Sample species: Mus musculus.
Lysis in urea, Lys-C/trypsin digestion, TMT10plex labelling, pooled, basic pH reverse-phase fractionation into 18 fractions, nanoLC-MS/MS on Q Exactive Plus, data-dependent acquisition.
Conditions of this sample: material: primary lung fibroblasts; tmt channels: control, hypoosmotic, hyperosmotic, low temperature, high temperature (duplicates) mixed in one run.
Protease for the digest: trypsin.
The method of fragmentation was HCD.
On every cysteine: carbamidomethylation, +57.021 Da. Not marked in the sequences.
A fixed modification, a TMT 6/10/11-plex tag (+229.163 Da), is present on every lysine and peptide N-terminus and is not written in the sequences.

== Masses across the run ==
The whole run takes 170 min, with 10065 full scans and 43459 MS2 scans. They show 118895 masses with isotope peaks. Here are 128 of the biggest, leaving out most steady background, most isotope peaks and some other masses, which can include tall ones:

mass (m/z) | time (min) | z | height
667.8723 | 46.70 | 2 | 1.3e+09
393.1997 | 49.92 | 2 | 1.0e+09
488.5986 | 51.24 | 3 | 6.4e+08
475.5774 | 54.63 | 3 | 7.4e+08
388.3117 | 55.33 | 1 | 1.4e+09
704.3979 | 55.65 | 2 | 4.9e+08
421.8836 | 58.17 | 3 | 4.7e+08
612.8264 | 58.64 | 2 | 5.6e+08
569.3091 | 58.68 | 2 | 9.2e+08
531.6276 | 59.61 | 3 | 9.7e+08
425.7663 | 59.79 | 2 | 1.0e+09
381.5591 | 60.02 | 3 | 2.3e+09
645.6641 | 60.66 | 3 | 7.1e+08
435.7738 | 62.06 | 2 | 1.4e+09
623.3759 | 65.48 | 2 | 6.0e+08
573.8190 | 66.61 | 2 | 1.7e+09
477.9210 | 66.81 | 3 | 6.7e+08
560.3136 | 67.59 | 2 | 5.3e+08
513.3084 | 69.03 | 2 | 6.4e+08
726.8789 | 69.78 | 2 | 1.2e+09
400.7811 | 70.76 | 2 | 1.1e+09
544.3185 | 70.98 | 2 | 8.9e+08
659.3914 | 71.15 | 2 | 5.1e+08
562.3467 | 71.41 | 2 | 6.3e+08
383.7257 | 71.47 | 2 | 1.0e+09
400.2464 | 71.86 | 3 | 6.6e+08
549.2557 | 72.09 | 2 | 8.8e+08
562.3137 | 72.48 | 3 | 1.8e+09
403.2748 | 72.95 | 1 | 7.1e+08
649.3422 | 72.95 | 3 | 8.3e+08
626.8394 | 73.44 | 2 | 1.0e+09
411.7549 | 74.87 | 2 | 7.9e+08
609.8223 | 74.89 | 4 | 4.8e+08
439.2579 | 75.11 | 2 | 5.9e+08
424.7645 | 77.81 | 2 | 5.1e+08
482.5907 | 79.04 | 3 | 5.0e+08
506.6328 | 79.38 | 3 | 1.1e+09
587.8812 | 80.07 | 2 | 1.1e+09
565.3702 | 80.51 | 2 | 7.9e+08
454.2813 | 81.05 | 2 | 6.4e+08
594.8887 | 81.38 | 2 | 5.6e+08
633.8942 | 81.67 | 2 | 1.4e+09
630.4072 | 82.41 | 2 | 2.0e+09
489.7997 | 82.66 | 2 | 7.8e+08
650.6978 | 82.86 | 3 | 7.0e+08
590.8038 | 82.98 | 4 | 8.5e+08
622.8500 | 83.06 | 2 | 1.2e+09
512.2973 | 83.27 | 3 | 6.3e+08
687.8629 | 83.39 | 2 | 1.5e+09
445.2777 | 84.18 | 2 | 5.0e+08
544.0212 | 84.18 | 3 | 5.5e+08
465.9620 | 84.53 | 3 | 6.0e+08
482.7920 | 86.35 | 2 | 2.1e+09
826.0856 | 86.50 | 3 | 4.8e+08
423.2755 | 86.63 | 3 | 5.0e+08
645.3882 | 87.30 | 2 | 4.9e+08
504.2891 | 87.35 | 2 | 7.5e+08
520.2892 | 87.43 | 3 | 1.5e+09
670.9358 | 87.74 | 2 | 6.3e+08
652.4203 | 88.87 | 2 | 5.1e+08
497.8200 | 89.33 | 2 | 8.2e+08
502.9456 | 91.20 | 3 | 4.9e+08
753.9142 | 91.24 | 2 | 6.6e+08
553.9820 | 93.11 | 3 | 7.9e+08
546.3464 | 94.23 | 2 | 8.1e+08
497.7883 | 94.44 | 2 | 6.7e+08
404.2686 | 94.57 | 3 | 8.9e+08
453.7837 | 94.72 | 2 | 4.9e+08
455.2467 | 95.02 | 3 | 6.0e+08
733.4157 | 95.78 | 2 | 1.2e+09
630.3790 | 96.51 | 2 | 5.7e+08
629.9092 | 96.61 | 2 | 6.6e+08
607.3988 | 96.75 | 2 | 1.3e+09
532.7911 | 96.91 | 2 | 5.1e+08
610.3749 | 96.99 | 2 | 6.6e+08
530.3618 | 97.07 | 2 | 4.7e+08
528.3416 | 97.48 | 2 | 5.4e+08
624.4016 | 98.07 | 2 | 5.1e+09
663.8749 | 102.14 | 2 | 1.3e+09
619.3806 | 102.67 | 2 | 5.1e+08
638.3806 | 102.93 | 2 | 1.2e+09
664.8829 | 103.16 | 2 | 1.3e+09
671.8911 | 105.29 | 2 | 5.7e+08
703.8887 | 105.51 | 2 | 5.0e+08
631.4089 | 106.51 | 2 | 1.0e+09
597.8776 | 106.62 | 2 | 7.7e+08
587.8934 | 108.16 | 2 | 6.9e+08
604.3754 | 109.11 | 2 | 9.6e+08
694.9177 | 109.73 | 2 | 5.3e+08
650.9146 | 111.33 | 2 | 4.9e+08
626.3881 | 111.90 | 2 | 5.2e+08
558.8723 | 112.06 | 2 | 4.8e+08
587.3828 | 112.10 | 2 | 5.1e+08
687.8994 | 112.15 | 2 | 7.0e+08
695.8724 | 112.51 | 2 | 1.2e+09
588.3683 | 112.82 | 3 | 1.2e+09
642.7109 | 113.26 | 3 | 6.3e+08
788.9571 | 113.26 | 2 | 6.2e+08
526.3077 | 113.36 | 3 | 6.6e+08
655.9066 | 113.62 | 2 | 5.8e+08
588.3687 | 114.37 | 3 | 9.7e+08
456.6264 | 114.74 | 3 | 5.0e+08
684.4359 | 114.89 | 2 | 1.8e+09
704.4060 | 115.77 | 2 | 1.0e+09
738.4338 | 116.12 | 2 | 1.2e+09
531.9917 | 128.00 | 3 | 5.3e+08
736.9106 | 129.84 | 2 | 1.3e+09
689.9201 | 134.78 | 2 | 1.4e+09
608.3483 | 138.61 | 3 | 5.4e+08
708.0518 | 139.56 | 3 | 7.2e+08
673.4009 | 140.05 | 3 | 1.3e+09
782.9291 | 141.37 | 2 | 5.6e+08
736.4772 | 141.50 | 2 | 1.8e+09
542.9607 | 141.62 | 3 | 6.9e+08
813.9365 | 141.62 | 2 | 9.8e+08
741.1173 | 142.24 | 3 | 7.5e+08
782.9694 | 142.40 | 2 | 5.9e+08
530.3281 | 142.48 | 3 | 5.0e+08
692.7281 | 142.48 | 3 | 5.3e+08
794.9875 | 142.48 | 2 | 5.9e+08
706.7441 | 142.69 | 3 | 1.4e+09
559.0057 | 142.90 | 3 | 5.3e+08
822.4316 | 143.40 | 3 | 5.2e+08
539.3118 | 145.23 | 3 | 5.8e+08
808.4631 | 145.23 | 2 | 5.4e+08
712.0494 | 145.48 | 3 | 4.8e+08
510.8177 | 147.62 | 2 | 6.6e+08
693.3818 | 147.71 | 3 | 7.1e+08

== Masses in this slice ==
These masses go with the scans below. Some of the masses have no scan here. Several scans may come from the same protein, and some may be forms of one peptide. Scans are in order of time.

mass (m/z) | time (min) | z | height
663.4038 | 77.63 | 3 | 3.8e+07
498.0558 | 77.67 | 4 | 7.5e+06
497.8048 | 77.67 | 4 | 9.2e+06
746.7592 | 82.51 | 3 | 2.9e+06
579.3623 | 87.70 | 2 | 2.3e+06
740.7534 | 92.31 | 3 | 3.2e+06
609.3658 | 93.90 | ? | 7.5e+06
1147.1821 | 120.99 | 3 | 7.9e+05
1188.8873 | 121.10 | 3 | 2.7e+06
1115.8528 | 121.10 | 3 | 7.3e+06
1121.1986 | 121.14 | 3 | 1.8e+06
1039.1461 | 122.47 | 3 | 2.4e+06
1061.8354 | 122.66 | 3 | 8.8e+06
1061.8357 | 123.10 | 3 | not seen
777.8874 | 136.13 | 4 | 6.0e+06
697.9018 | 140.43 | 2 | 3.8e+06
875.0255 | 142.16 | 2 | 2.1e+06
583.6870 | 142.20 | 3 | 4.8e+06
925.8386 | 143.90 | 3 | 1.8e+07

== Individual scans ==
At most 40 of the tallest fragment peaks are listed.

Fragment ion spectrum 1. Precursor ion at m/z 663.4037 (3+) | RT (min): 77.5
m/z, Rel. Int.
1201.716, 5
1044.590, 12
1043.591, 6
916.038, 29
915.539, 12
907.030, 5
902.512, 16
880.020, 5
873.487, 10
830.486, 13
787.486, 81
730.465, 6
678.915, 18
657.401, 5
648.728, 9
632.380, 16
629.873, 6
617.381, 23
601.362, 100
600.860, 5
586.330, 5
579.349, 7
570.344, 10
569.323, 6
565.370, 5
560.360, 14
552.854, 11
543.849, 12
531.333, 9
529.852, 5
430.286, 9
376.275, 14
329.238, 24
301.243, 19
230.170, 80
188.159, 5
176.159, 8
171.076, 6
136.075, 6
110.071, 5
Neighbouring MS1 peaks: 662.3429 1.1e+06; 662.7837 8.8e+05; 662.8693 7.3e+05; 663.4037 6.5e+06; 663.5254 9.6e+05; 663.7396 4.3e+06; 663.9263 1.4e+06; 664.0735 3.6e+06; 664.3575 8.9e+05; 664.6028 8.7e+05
Peak labels: 376.28: y1 +K, 560.36: y3 +PS, 617.38: y4 +G, 730.47: y5 +L, 787.49: y6 +G, 902.51: y7 +N(+0.98), 678.92: y9^2+ +PK, 830.49: y12^2+ +TTT, 329.24: b1 +V, 430.29: b2 +T, 531.33: b3 +T, 632.38: b4 +T, 543.85: b6^2+ +PK, 1201.72: b7 +N(+0.98), 601.36: b7^2+, 629.87: b8^2+ +G, 301.24: a1, 657.40: precursor-H2O^3+, 570.34: PKN(+0.98) internal, 230.17: intact tag
Top hit: VTTTPKN(+0.98)GLGPSK, 99%
Source protein: Fibronectin (Fn1, P11276)

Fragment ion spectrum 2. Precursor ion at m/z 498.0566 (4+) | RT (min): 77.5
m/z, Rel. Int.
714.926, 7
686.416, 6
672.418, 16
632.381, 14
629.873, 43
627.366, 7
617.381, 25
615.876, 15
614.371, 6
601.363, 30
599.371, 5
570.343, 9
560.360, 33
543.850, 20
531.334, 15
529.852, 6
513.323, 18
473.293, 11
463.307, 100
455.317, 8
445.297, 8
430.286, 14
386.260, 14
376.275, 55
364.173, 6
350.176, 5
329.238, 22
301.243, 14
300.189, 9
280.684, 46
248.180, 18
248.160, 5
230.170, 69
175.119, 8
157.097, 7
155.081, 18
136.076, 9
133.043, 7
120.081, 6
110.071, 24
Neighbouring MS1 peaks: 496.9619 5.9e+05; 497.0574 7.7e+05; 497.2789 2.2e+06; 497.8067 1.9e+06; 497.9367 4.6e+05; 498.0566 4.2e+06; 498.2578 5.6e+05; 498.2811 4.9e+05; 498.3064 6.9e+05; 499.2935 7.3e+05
Peak labels: 376.28: y1 +K, 463.31: y2 +S, 560.36: y3 +P, 280.68: y3^2+, 617.38: y4 +G, 329.24: b1 +V, 430.29: b2 +T, 531.33: b3 +T, 632.38: b4 +T, 543.85: b6^2+ +PK, 601.36: b7^2+ +N(+0.98), 629.87: b8^2+ +G, 686.42: b9^2+ +L, 714.93: b10^2+ +G, 445.30: y2-H2O, 599.37: y4-H2O, 300.19: y4-H2O^2+, 513.32: b3-H2O, 614.37: b4-H2O, 301.24: a1, 155.08: GP internal, 455.32: PK internal, 473.29: KN(+0.98) internal, 570.34: PKN(+0.98) internal, 627.37: PKN(+0.98)G internal, 230.17: intact tag
Top hit: VTTTPKN(+0.98)GLGPSK as its M+1 isotope, 90%
Source protein: Fibronectin (Fn1, P11276)

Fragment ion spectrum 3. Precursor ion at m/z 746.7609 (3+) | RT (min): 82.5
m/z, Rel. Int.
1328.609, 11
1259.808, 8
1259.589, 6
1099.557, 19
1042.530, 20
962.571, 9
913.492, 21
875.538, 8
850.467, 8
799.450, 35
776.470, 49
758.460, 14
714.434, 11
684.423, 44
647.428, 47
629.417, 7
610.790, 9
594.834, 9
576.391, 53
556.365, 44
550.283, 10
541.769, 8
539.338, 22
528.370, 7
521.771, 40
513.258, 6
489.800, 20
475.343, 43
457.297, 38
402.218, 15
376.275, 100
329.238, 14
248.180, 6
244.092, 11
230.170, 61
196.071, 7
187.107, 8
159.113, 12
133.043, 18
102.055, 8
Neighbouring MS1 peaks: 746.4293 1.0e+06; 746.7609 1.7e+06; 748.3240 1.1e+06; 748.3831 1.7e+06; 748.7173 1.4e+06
Peak labels: 376.28: y1 +K, 539.34: y2 +Y, 402.22: b2 +GD, 594.83: b8^2+, 230.17: intact tag
Top hit: GDSPASSKPVSINYK as its M+1 isotope, 25%
Source protein: Fibronectin (Fn1, P11276), if the peptide is right

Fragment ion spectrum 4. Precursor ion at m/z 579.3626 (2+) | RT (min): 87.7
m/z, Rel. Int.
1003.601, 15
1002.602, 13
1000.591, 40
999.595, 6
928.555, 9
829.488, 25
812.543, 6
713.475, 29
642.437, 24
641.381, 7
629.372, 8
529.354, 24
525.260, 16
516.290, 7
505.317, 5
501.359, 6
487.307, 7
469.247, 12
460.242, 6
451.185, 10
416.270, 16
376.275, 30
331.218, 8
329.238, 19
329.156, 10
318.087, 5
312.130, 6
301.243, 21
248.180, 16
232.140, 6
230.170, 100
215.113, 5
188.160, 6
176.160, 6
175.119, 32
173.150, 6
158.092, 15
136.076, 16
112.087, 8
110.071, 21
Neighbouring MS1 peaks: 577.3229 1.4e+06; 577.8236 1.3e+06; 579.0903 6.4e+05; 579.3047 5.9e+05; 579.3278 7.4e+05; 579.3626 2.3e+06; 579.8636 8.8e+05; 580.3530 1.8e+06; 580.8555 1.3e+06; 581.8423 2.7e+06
Peak labels: 175.12: y1 +R, 232.14: y2 +G, 516.29: y5 +AVN, 629.37: y6 +I, 829.49: y8 +SI, 329.24: b1 +V, 416.27: b2 +S, 529.35: b3 +I, 642.44: b4 +I, 713.48: b5 +A, 812.54: b6 +V, 158.09: y1-NH3, 215.11: y2-NH3, 329.16: y3-NH3, 301.24: a1, 501.36: a3, 112.09: imm. R-NH3, 230.17: intact tag
Top hit: VSIIAVNGR, 99%
Source protein: Fibronectin (Fn1, P11276)

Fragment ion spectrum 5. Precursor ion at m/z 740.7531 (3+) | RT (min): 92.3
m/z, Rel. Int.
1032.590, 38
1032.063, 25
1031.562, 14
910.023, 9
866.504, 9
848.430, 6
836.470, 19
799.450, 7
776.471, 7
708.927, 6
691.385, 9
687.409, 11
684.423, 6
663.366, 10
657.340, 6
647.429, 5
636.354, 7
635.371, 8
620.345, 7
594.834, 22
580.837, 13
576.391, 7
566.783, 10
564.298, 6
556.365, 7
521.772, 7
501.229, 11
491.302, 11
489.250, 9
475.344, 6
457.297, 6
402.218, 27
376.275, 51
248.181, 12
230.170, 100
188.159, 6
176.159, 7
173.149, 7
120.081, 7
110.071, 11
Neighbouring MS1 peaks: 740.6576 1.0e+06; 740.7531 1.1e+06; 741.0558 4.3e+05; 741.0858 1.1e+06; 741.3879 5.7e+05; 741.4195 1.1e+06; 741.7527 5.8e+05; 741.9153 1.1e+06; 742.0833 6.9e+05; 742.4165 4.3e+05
Peak labels: 376.28: y1 +K, 636.35: y3 +N(-17.03)Y, 836.47: y5 +SI, 1032.59: y7 +PV, 866.50: y12^2+, 910.02: y13^2+ +S, 402.22: b2 +GD, 489.25: b3 +S, 657.34: b5 +PA, 594.83: b8^2+ +SSK, 230.17: intact tag
Top hit: GDSPASSKPVSIN(-17.03)YK, 70%
Source protein: Fibronectin (Fn1, P11276), if the peptide is right

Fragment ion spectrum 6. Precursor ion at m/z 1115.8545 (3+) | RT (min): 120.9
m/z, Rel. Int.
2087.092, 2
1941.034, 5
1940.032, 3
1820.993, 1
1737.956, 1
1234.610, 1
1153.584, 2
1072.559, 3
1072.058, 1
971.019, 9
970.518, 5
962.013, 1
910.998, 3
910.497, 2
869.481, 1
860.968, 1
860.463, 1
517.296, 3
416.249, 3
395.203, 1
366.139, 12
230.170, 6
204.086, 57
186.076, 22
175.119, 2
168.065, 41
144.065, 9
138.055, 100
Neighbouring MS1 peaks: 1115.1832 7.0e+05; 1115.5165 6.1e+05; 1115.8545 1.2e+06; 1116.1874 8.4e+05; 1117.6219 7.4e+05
Peak labels: 175.12: y1 +R, 395.20: y3 +GY, 416.25: b1 +W, 517.30: b2 +T, 910.50: b6-H2O, 138.06: oxonium HexNAc fragment, 144.07: oxonium HexNAc fragment, 168.07: oxonium HexNAc-2H2O, 186.08: oxonium HexNAc-H2O, 204.09: oxonium HexNAc, 366.14: oxonium HexHexNAc, 970.52: Y1^2+, 1072.06: Y2^2+, 1940.03: Y1, 230.17: intact tag, 971.02: Y1^2+ isotope, 1941.03: Y1 isotope
Top hit: WTPLNSSTIIGYR carrying about 1607 Da of N-glycan of unsettled composition, taking the precursor as the M+2 isotope peak, 90%
Source protein: Fibronectin (Fn1, P11276)

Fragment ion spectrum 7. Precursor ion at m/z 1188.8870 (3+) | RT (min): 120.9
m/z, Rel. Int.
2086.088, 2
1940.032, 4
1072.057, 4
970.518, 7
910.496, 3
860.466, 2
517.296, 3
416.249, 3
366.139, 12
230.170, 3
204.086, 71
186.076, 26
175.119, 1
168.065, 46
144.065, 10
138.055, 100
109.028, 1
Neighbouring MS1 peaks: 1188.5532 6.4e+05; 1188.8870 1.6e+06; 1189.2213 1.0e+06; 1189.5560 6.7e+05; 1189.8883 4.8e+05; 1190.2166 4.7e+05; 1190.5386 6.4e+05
Peak labels: 175.12: y1 +R, 416.25: b1 +W, 517.30: b2 +T, 910.50: b6-H2O, 138.06: oxonium HexNAc fragment, 144.07: oxonium HexNAc fragment, 168.07: oxonium HexNAc-2H2O, 186.08: oxonium HexNAc-H2O, 204.09: oxonium HexNAc, 366.14: oxonium HexHexNAc, 970.52: Y1^2+, 1072.06: Y2^2+, 1940.03: Y1, 230.17: intact tag
Top hit: WTPLNSSTIIGYR plus an N-glycan near 1826 Da; its composition is open, taking the precursor as the M+2 isotope peak, 90%
Source protein: Fibronectin (Fn1, P11276)

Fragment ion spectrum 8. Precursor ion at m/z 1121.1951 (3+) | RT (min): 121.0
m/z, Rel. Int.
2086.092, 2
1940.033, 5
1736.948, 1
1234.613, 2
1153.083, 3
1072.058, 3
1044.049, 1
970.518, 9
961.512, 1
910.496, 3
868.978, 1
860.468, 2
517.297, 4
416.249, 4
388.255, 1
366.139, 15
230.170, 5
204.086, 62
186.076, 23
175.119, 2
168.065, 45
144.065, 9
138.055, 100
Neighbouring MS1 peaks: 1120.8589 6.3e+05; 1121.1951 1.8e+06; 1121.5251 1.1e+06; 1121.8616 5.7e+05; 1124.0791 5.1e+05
Peak labels: 175.12: y1 +R, 416.25: b1 +W, 517.30: b2 +T, 910.50: b6-H2O, 388.26: a1, 138.06: oxonium HexNAc fragment, 144.07: oxonium HexNAc fragment, 168.07: oxonium HexNAc-2H2O, 186.08: oxonium HexNAc-H2O, 204.09: oxonium HexNAc, 366.14: oxonium HexHexNAc, 868.98: Y0^2+, 970.52: Y1^2+, 1072.06: Y2^2+, 1153.08: Y3^2+, 1736.95: Y0, 1940.03: Y1, 230.17: intact tag
Top hit: WTPLNSSTIIGYR plus an N-glycan near 1623 Da; its composition is open, taking the precursor as the M+2 isotope peak, 90%
Source protein: Fibronectin (Fn1, P11276)

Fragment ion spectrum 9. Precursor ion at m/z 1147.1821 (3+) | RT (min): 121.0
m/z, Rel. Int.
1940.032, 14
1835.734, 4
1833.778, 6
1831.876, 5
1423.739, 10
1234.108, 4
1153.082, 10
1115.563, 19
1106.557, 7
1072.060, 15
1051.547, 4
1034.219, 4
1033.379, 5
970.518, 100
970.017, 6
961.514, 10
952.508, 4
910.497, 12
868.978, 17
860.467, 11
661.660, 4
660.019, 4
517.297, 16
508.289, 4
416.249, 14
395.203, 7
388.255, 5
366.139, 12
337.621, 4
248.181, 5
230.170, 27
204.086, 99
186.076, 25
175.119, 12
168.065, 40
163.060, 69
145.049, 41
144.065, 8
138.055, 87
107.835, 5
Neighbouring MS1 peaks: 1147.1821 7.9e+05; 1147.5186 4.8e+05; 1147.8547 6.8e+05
Peak labels: 175.12: y1 +R, 395.20: y3 +GY, 508.29: y4 +I, 416.25: b1 +W, 517.30: b2 +T, 910.50: b6-H2O, 388.26: a1, 138.06: oxonium HexNAc fragment, 144.07: oxonium HexNAc fragment, 168.07: oxonium HexNAc-2H2O, 186.08: oxonium HexNAc-H2O, 204.09: oxonium HexNAc, 366.14: oxonium HexHexNAc, 868.98: Y0^2+, 970.52: Y1^2+, 1072.06: Y2^2+, 1153.08: Y3^2+, 1234.11: Y4^2+, 1940.03: Y1, 230.17: intact tag
Top hit: WTPLN(+1702.58)SSTIIGYR, 90%
Source protein: Fibronectin (Fn1, P11276)

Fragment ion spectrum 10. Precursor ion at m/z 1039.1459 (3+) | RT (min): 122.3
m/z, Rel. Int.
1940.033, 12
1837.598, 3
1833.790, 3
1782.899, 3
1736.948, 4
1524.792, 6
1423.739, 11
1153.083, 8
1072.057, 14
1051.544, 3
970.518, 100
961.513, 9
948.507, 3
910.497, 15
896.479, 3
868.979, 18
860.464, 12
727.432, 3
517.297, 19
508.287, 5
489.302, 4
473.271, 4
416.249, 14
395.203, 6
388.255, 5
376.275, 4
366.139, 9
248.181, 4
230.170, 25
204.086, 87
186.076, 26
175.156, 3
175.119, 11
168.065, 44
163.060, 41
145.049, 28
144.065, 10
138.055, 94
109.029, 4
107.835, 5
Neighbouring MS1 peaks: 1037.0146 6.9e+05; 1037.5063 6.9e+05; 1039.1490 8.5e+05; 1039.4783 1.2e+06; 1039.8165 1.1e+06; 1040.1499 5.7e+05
Peak labels: 175.12: y1 +R, 395.20: y3 +GY, 508.29: y4 +I, 896.48: y8, 416.25: b1 +W, 517.30: b2 +T, 727.43: b4 +PL, 910.50: b6-H2O, 388.26: a1, 489.30: a2, 138.06: oxonium HexNAc fragment, 144.07: oxonium HexNAc fragment, 168.07: oxonium HexNAc-2H2O, 186.08: oxonium HexNAc-H2O, 204.09: oxonium HexNAc, 366.14: oxonium HexHexNAc, 868.98: Y0^2+, 970.52: Y1^2+, 1072.06: Y2^2+, 1153.08: Y3^2+, 1736.95: Y0, 1940.03: Y1, 230.17: intact tag
Top hit: WTPLN(+1378.48)SSTIIGYR, 90%
Source protein: Fibronectin (Fn1, P11276)

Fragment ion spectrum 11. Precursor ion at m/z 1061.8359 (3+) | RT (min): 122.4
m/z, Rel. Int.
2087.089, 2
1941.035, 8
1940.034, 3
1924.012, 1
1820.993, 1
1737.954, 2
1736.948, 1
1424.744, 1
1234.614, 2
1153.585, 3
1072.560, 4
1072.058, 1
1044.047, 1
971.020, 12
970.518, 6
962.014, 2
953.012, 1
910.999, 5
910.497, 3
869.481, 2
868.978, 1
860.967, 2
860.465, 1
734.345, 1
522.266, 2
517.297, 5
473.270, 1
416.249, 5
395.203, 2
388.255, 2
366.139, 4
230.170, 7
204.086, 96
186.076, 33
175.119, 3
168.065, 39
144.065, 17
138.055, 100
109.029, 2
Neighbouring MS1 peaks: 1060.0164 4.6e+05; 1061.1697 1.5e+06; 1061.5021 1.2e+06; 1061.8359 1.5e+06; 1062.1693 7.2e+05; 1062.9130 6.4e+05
Peak labels: 175.12: y1 +R, 395.20: y3 +GY, 416.25: b1 +W, 517.30: b2 +T, 910.50: b6-H2O, 388.26: a1, 138.06: oxonium HexNAc fragment, 144.07: oxonium HexNAc fragment, 168.07: oxonium HexNAc-2H2O, 186.08: oxonium HexNAc-H2O, 204.09: oxonium HexNAc, 366.14: oxonium HexHexNAc, 868.98: Y0^2+, 970.52: Y1^2+, 1072.06: Y2^2+, 1736.95: Y0, 1940.03: Y1, 230.17: intact tag, 869.48: Y0^2+ isotope, 971.02: Y1^2+ isotope, 1737.95: Y0 isotope
Top hit: WTPLNSSTIIGYR carrying about 1445 Da of N-glycan of unsettled composition, taking the precursor as the M+2 isotope peak, 90%
Source protein: Fibronectin (Fn1, P11276)

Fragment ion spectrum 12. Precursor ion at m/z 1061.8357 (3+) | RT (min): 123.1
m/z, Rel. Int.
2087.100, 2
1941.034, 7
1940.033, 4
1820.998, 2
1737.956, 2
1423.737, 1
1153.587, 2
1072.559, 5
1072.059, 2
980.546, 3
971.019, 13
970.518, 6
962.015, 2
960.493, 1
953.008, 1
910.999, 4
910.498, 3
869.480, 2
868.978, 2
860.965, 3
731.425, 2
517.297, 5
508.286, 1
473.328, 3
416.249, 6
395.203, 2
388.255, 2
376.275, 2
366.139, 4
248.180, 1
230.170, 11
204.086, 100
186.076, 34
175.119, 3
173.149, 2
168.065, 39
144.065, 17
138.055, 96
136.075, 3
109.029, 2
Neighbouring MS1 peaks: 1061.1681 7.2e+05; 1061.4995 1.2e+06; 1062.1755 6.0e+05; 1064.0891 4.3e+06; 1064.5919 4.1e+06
Peak labels: 175.12: y1 +R, 395.20: y3 +GY, 508.29: y4 +I, 416.25: b1 +W, 517.30: b2 +T, 910.50: b6-H2O, 388.26: a1, 138.06: oxonium HexNAc fragment, 144.07: oxonium HexNAc fragment, 168.07: oxonium HexNAc-2H2O, 186.08: oxonium HexNAc-H2O, 204.09: oxonium HexNAc, 366.14: oxonium HexHexNAc, 868.98: Y0^2+, 970.52: Y1^2+, 1072.06: Y2^2+, 1940.03: Y1, 136.08: imm. Y, 230.17: intact tag, 869.48: Y0^2+ isotope, 971.02: Y1^2+ isotope, 1941.03: Y1 isotope
Top hit: WTPLNSSTIIGYR carrying about 1445 Da of N-glycan of unsettled composition, taking the precursor as the M+2 isotope peak, 90%
Source protein: Fibronectin (Fn1, P11276)

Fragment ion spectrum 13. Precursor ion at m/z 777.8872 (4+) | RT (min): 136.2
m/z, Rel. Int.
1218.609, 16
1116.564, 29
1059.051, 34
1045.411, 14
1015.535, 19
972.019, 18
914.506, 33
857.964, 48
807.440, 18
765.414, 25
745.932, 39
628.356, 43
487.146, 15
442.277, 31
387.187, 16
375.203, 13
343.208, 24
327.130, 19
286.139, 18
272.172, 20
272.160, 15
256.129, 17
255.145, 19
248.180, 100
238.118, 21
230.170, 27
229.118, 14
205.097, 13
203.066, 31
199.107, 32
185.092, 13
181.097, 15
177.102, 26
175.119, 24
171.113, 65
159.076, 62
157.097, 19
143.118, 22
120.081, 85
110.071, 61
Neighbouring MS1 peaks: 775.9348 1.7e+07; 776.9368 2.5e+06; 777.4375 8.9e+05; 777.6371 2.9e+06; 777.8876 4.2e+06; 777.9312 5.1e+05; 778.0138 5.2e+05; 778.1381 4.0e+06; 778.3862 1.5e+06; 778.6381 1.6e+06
Peak labels: 175.12: y1 +R, 272.17: y2 +P, 343.21: y3 +A, 442.28: y4 +V, 628.36: y5 +W, 765.41: y6 +H, 255.15: y2-NH3, 238.12: PTG-H2O internal, 256.13: PTG internal, 286.14: GLD internal, 110.07: imm. H, 120.08: imm. F, 230.17: intact tag
Top hit: TGLDSPTGFDSSDITANSFTVHWVAPR as its M+1 isotope, 60%
Source protein: Fibronectin (Fn1, P11276), if the peptide is right

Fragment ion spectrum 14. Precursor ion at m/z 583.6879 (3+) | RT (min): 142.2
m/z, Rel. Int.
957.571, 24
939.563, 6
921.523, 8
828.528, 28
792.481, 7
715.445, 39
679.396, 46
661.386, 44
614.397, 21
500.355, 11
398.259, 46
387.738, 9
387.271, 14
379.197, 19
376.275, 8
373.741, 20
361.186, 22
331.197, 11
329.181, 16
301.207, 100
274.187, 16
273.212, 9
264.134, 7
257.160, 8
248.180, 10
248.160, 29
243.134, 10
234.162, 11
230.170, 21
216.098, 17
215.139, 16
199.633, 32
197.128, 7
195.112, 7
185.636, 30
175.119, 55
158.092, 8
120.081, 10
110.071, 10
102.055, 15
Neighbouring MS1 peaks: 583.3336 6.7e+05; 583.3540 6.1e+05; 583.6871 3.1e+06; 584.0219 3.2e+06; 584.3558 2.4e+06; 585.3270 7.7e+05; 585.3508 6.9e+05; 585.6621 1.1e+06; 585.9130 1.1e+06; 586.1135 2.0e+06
Peak labels: 175.12: y1 +R, 274.19: y2 +V, 387.27: y3 +L, 500.36: y4 +L, 614.40: y5 +N, 715.45: y6 +T, 828.53: y7 +L, 957.57: y8 +E, 301.21: b1 +A, 398.26: b2 +P, 679.40: b5 +PPS, 792.48: b6 +I, 921.52: b7 +E, 158.09: y1-NH3, 257.16: y2-NH3, 939.56: y8-H2O, 661.39: b5-H2O, 273.21: a1, 195.11: PP internal, 197.13: LT-H2O internal, 215.14: LT internal, 216.10: TN internal, 243.13: IE internal, 329.18: LTN internal, 379.20: PPPS internal, 102.06: imm. E, 230.17: intact tag
Top hit: APPPSIELTNLLVR, 99%
Source protein: Fibronectin (Fn1, P11276)

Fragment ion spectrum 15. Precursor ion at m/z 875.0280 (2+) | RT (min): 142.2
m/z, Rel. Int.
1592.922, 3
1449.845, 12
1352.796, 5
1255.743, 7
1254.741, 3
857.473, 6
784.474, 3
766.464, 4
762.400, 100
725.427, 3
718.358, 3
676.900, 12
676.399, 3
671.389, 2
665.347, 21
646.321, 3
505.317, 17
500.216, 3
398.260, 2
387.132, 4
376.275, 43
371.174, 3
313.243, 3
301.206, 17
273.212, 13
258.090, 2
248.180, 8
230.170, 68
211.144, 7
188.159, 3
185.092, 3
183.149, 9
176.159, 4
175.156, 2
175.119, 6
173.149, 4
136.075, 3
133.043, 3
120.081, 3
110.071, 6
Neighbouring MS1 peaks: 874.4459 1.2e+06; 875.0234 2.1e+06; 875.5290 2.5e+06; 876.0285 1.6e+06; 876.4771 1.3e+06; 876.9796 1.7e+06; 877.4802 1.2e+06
Same neutral mass as scan 14, at another charge and at about the same time. Recurring here: that scan's b1, b2 and y1.
Peak labels: 175.12: y1 +R, 1254.74: y11, 676.40: y12^2+ +P, 301.21: b1 +A, 398.26: b2 +P, 273.21: a1, 230.17: intact tag
Top hit: APPPSIELTNLLVR, 60%
Source protein: Fibronectin (Fn1, P11276), if the peptide is right

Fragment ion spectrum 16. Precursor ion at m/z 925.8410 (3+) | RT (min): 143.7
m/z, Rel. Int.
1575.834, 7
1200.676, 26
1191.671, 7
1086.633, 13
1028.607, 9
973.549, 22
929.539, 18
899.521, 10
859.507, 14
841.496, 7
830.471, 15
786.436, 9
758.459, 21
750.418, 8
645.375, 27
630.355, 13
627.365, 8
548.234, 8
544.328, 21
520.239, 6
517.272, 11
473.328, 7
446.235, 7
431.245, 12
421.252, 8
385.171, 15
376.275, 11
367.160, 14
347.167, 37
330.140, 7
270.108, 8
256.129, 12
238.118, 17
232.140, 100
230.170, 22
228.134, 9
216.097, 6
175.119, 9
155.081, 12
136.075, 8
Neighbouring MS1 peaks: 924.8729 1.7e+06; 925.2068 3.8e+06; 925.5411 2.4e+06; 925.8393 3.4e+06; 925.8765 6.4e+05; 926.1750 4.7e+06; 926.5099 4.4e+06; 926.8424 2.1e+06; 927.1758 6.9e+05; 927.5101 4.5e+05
Peak labels: 175.12: y1 +R, 232.14: y2 +G, 347.17: y3 +N(+0.98), 446.24: y4 +V, 517.27: y5 +A, 630.36: y6 +I, 830.47: y8 +SI, 929.54: y9 +V, 1028.61: y10 +V, 1191.67: y11 +Y, 1575.83: y15, 431.25: b2 +NS, 544.33: b3 +I, 645.38: b4 +T, 758.46: b5 +L, 859.51: b6 +T, 973.55: b7 +N, 1086.63: b8 +L, 1200.68: b9 +N, 330.14: y3-NH3, 627.37: b4-H2O, 841.50: b6-H2O, 155.08: PG internal, 216.10: TN internal, 228.13: NL internal, 238.12: PGT-H2O internal, 256.13: PGT internal, 385.17: PGTE internal, 548.23: PGTEY internal, 136.08: imm. Y, 230.17: intact tag
Top hit: NSITLTNLNPGTEYVVSIIAVN(+0.98)GR, 99%
Source protein: Fibronectin (Fn1, P11276)

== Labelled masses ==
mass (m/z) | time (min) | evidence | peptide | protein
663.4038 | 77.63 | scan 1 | VTTTPKN(+0.98)GLGPSK | Fn1
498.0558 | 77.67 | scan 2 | VTTTPKN(+0.98)GLGPSK as its M+1 isotope | Fn1
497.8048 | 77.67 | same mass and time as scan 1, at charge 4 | VTTTPKN(+0.98)GLGPSK | Fn1
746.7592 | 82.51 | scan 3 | GDSPASSKPVSINYK as its M+1 isotope (only a guess) | Fn1, if the peptide is right
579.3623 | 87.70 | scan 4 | VSIIAVNGR | Fn1
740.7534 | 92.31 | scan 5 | GDSPASSKPVSIN(-17.03)YK (uncertain) | Fn1, if the peptide is right
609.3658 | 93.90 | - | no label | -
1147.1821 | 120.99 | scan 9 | WTPLN(+1702.58)SSTIIGYR | Fn1
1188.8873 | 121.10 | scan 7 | WTPLNSSTIIGYR carrying about 1826 Da of N-glycan of unsettled composition, taking the precursor as the M+2 isotope peak | Fn1
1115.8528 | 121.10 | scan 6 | WTPLNSSTIIGYR, glycosylated (about 1607 Da of glycan, composition uncertain), taking the precursor as the M+2 isotope peak | Fn1
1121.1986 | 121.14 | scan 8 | WTPLNSSTIIGYR carrying about 1623 Da of N-glycan of unsettled composition, taking the precursor as the M+2 isotope peak | Fn1
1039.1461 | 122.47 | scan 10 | WTPLN(+1378.48)SSTIIGYR | Fn1
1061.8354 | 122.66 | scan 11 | WTPLNSSTIIGYR with an N-glycan of about 1445 Da, composition not settled, taking the precursor as the M+2 isotope peak | Fn1
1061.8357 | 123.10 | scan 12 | WTPLNSSTIIGYR with an N-glycan of about 1445 Da, composition not settled, taking the precursor as the M+2 isotope peak | Fn1
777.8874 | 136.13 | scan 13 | TGLDSPTGFDSSDITANSFTVHWVAPR as its M+1 isotope (uncertain) | Fn1, if the peptide is right
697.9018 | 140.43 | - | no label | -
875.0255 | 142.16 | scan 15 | APPPSIELTNLLVR (uncertain) | Fn1, if the peptide is right
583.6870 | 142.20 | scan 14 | APPPSIELTNLLVR | Fn1
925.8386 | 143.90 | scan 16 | NSITLTNLNPGTEYVVSIIAVN(+0.98)GR | Fn1

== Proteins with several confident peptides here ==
- Scans 1, 2, 4, 6, 7, 8, 9, 10, 11, 12, 14 and 16: 5 peptides of Fibronectin (Fn1, P11276). These scans cover residues 1286-1298, 1378-1391, 1501-1524 and 1664-1676 of its 2477 residues. Scans 3, 5, 13 and 15 may belong here too.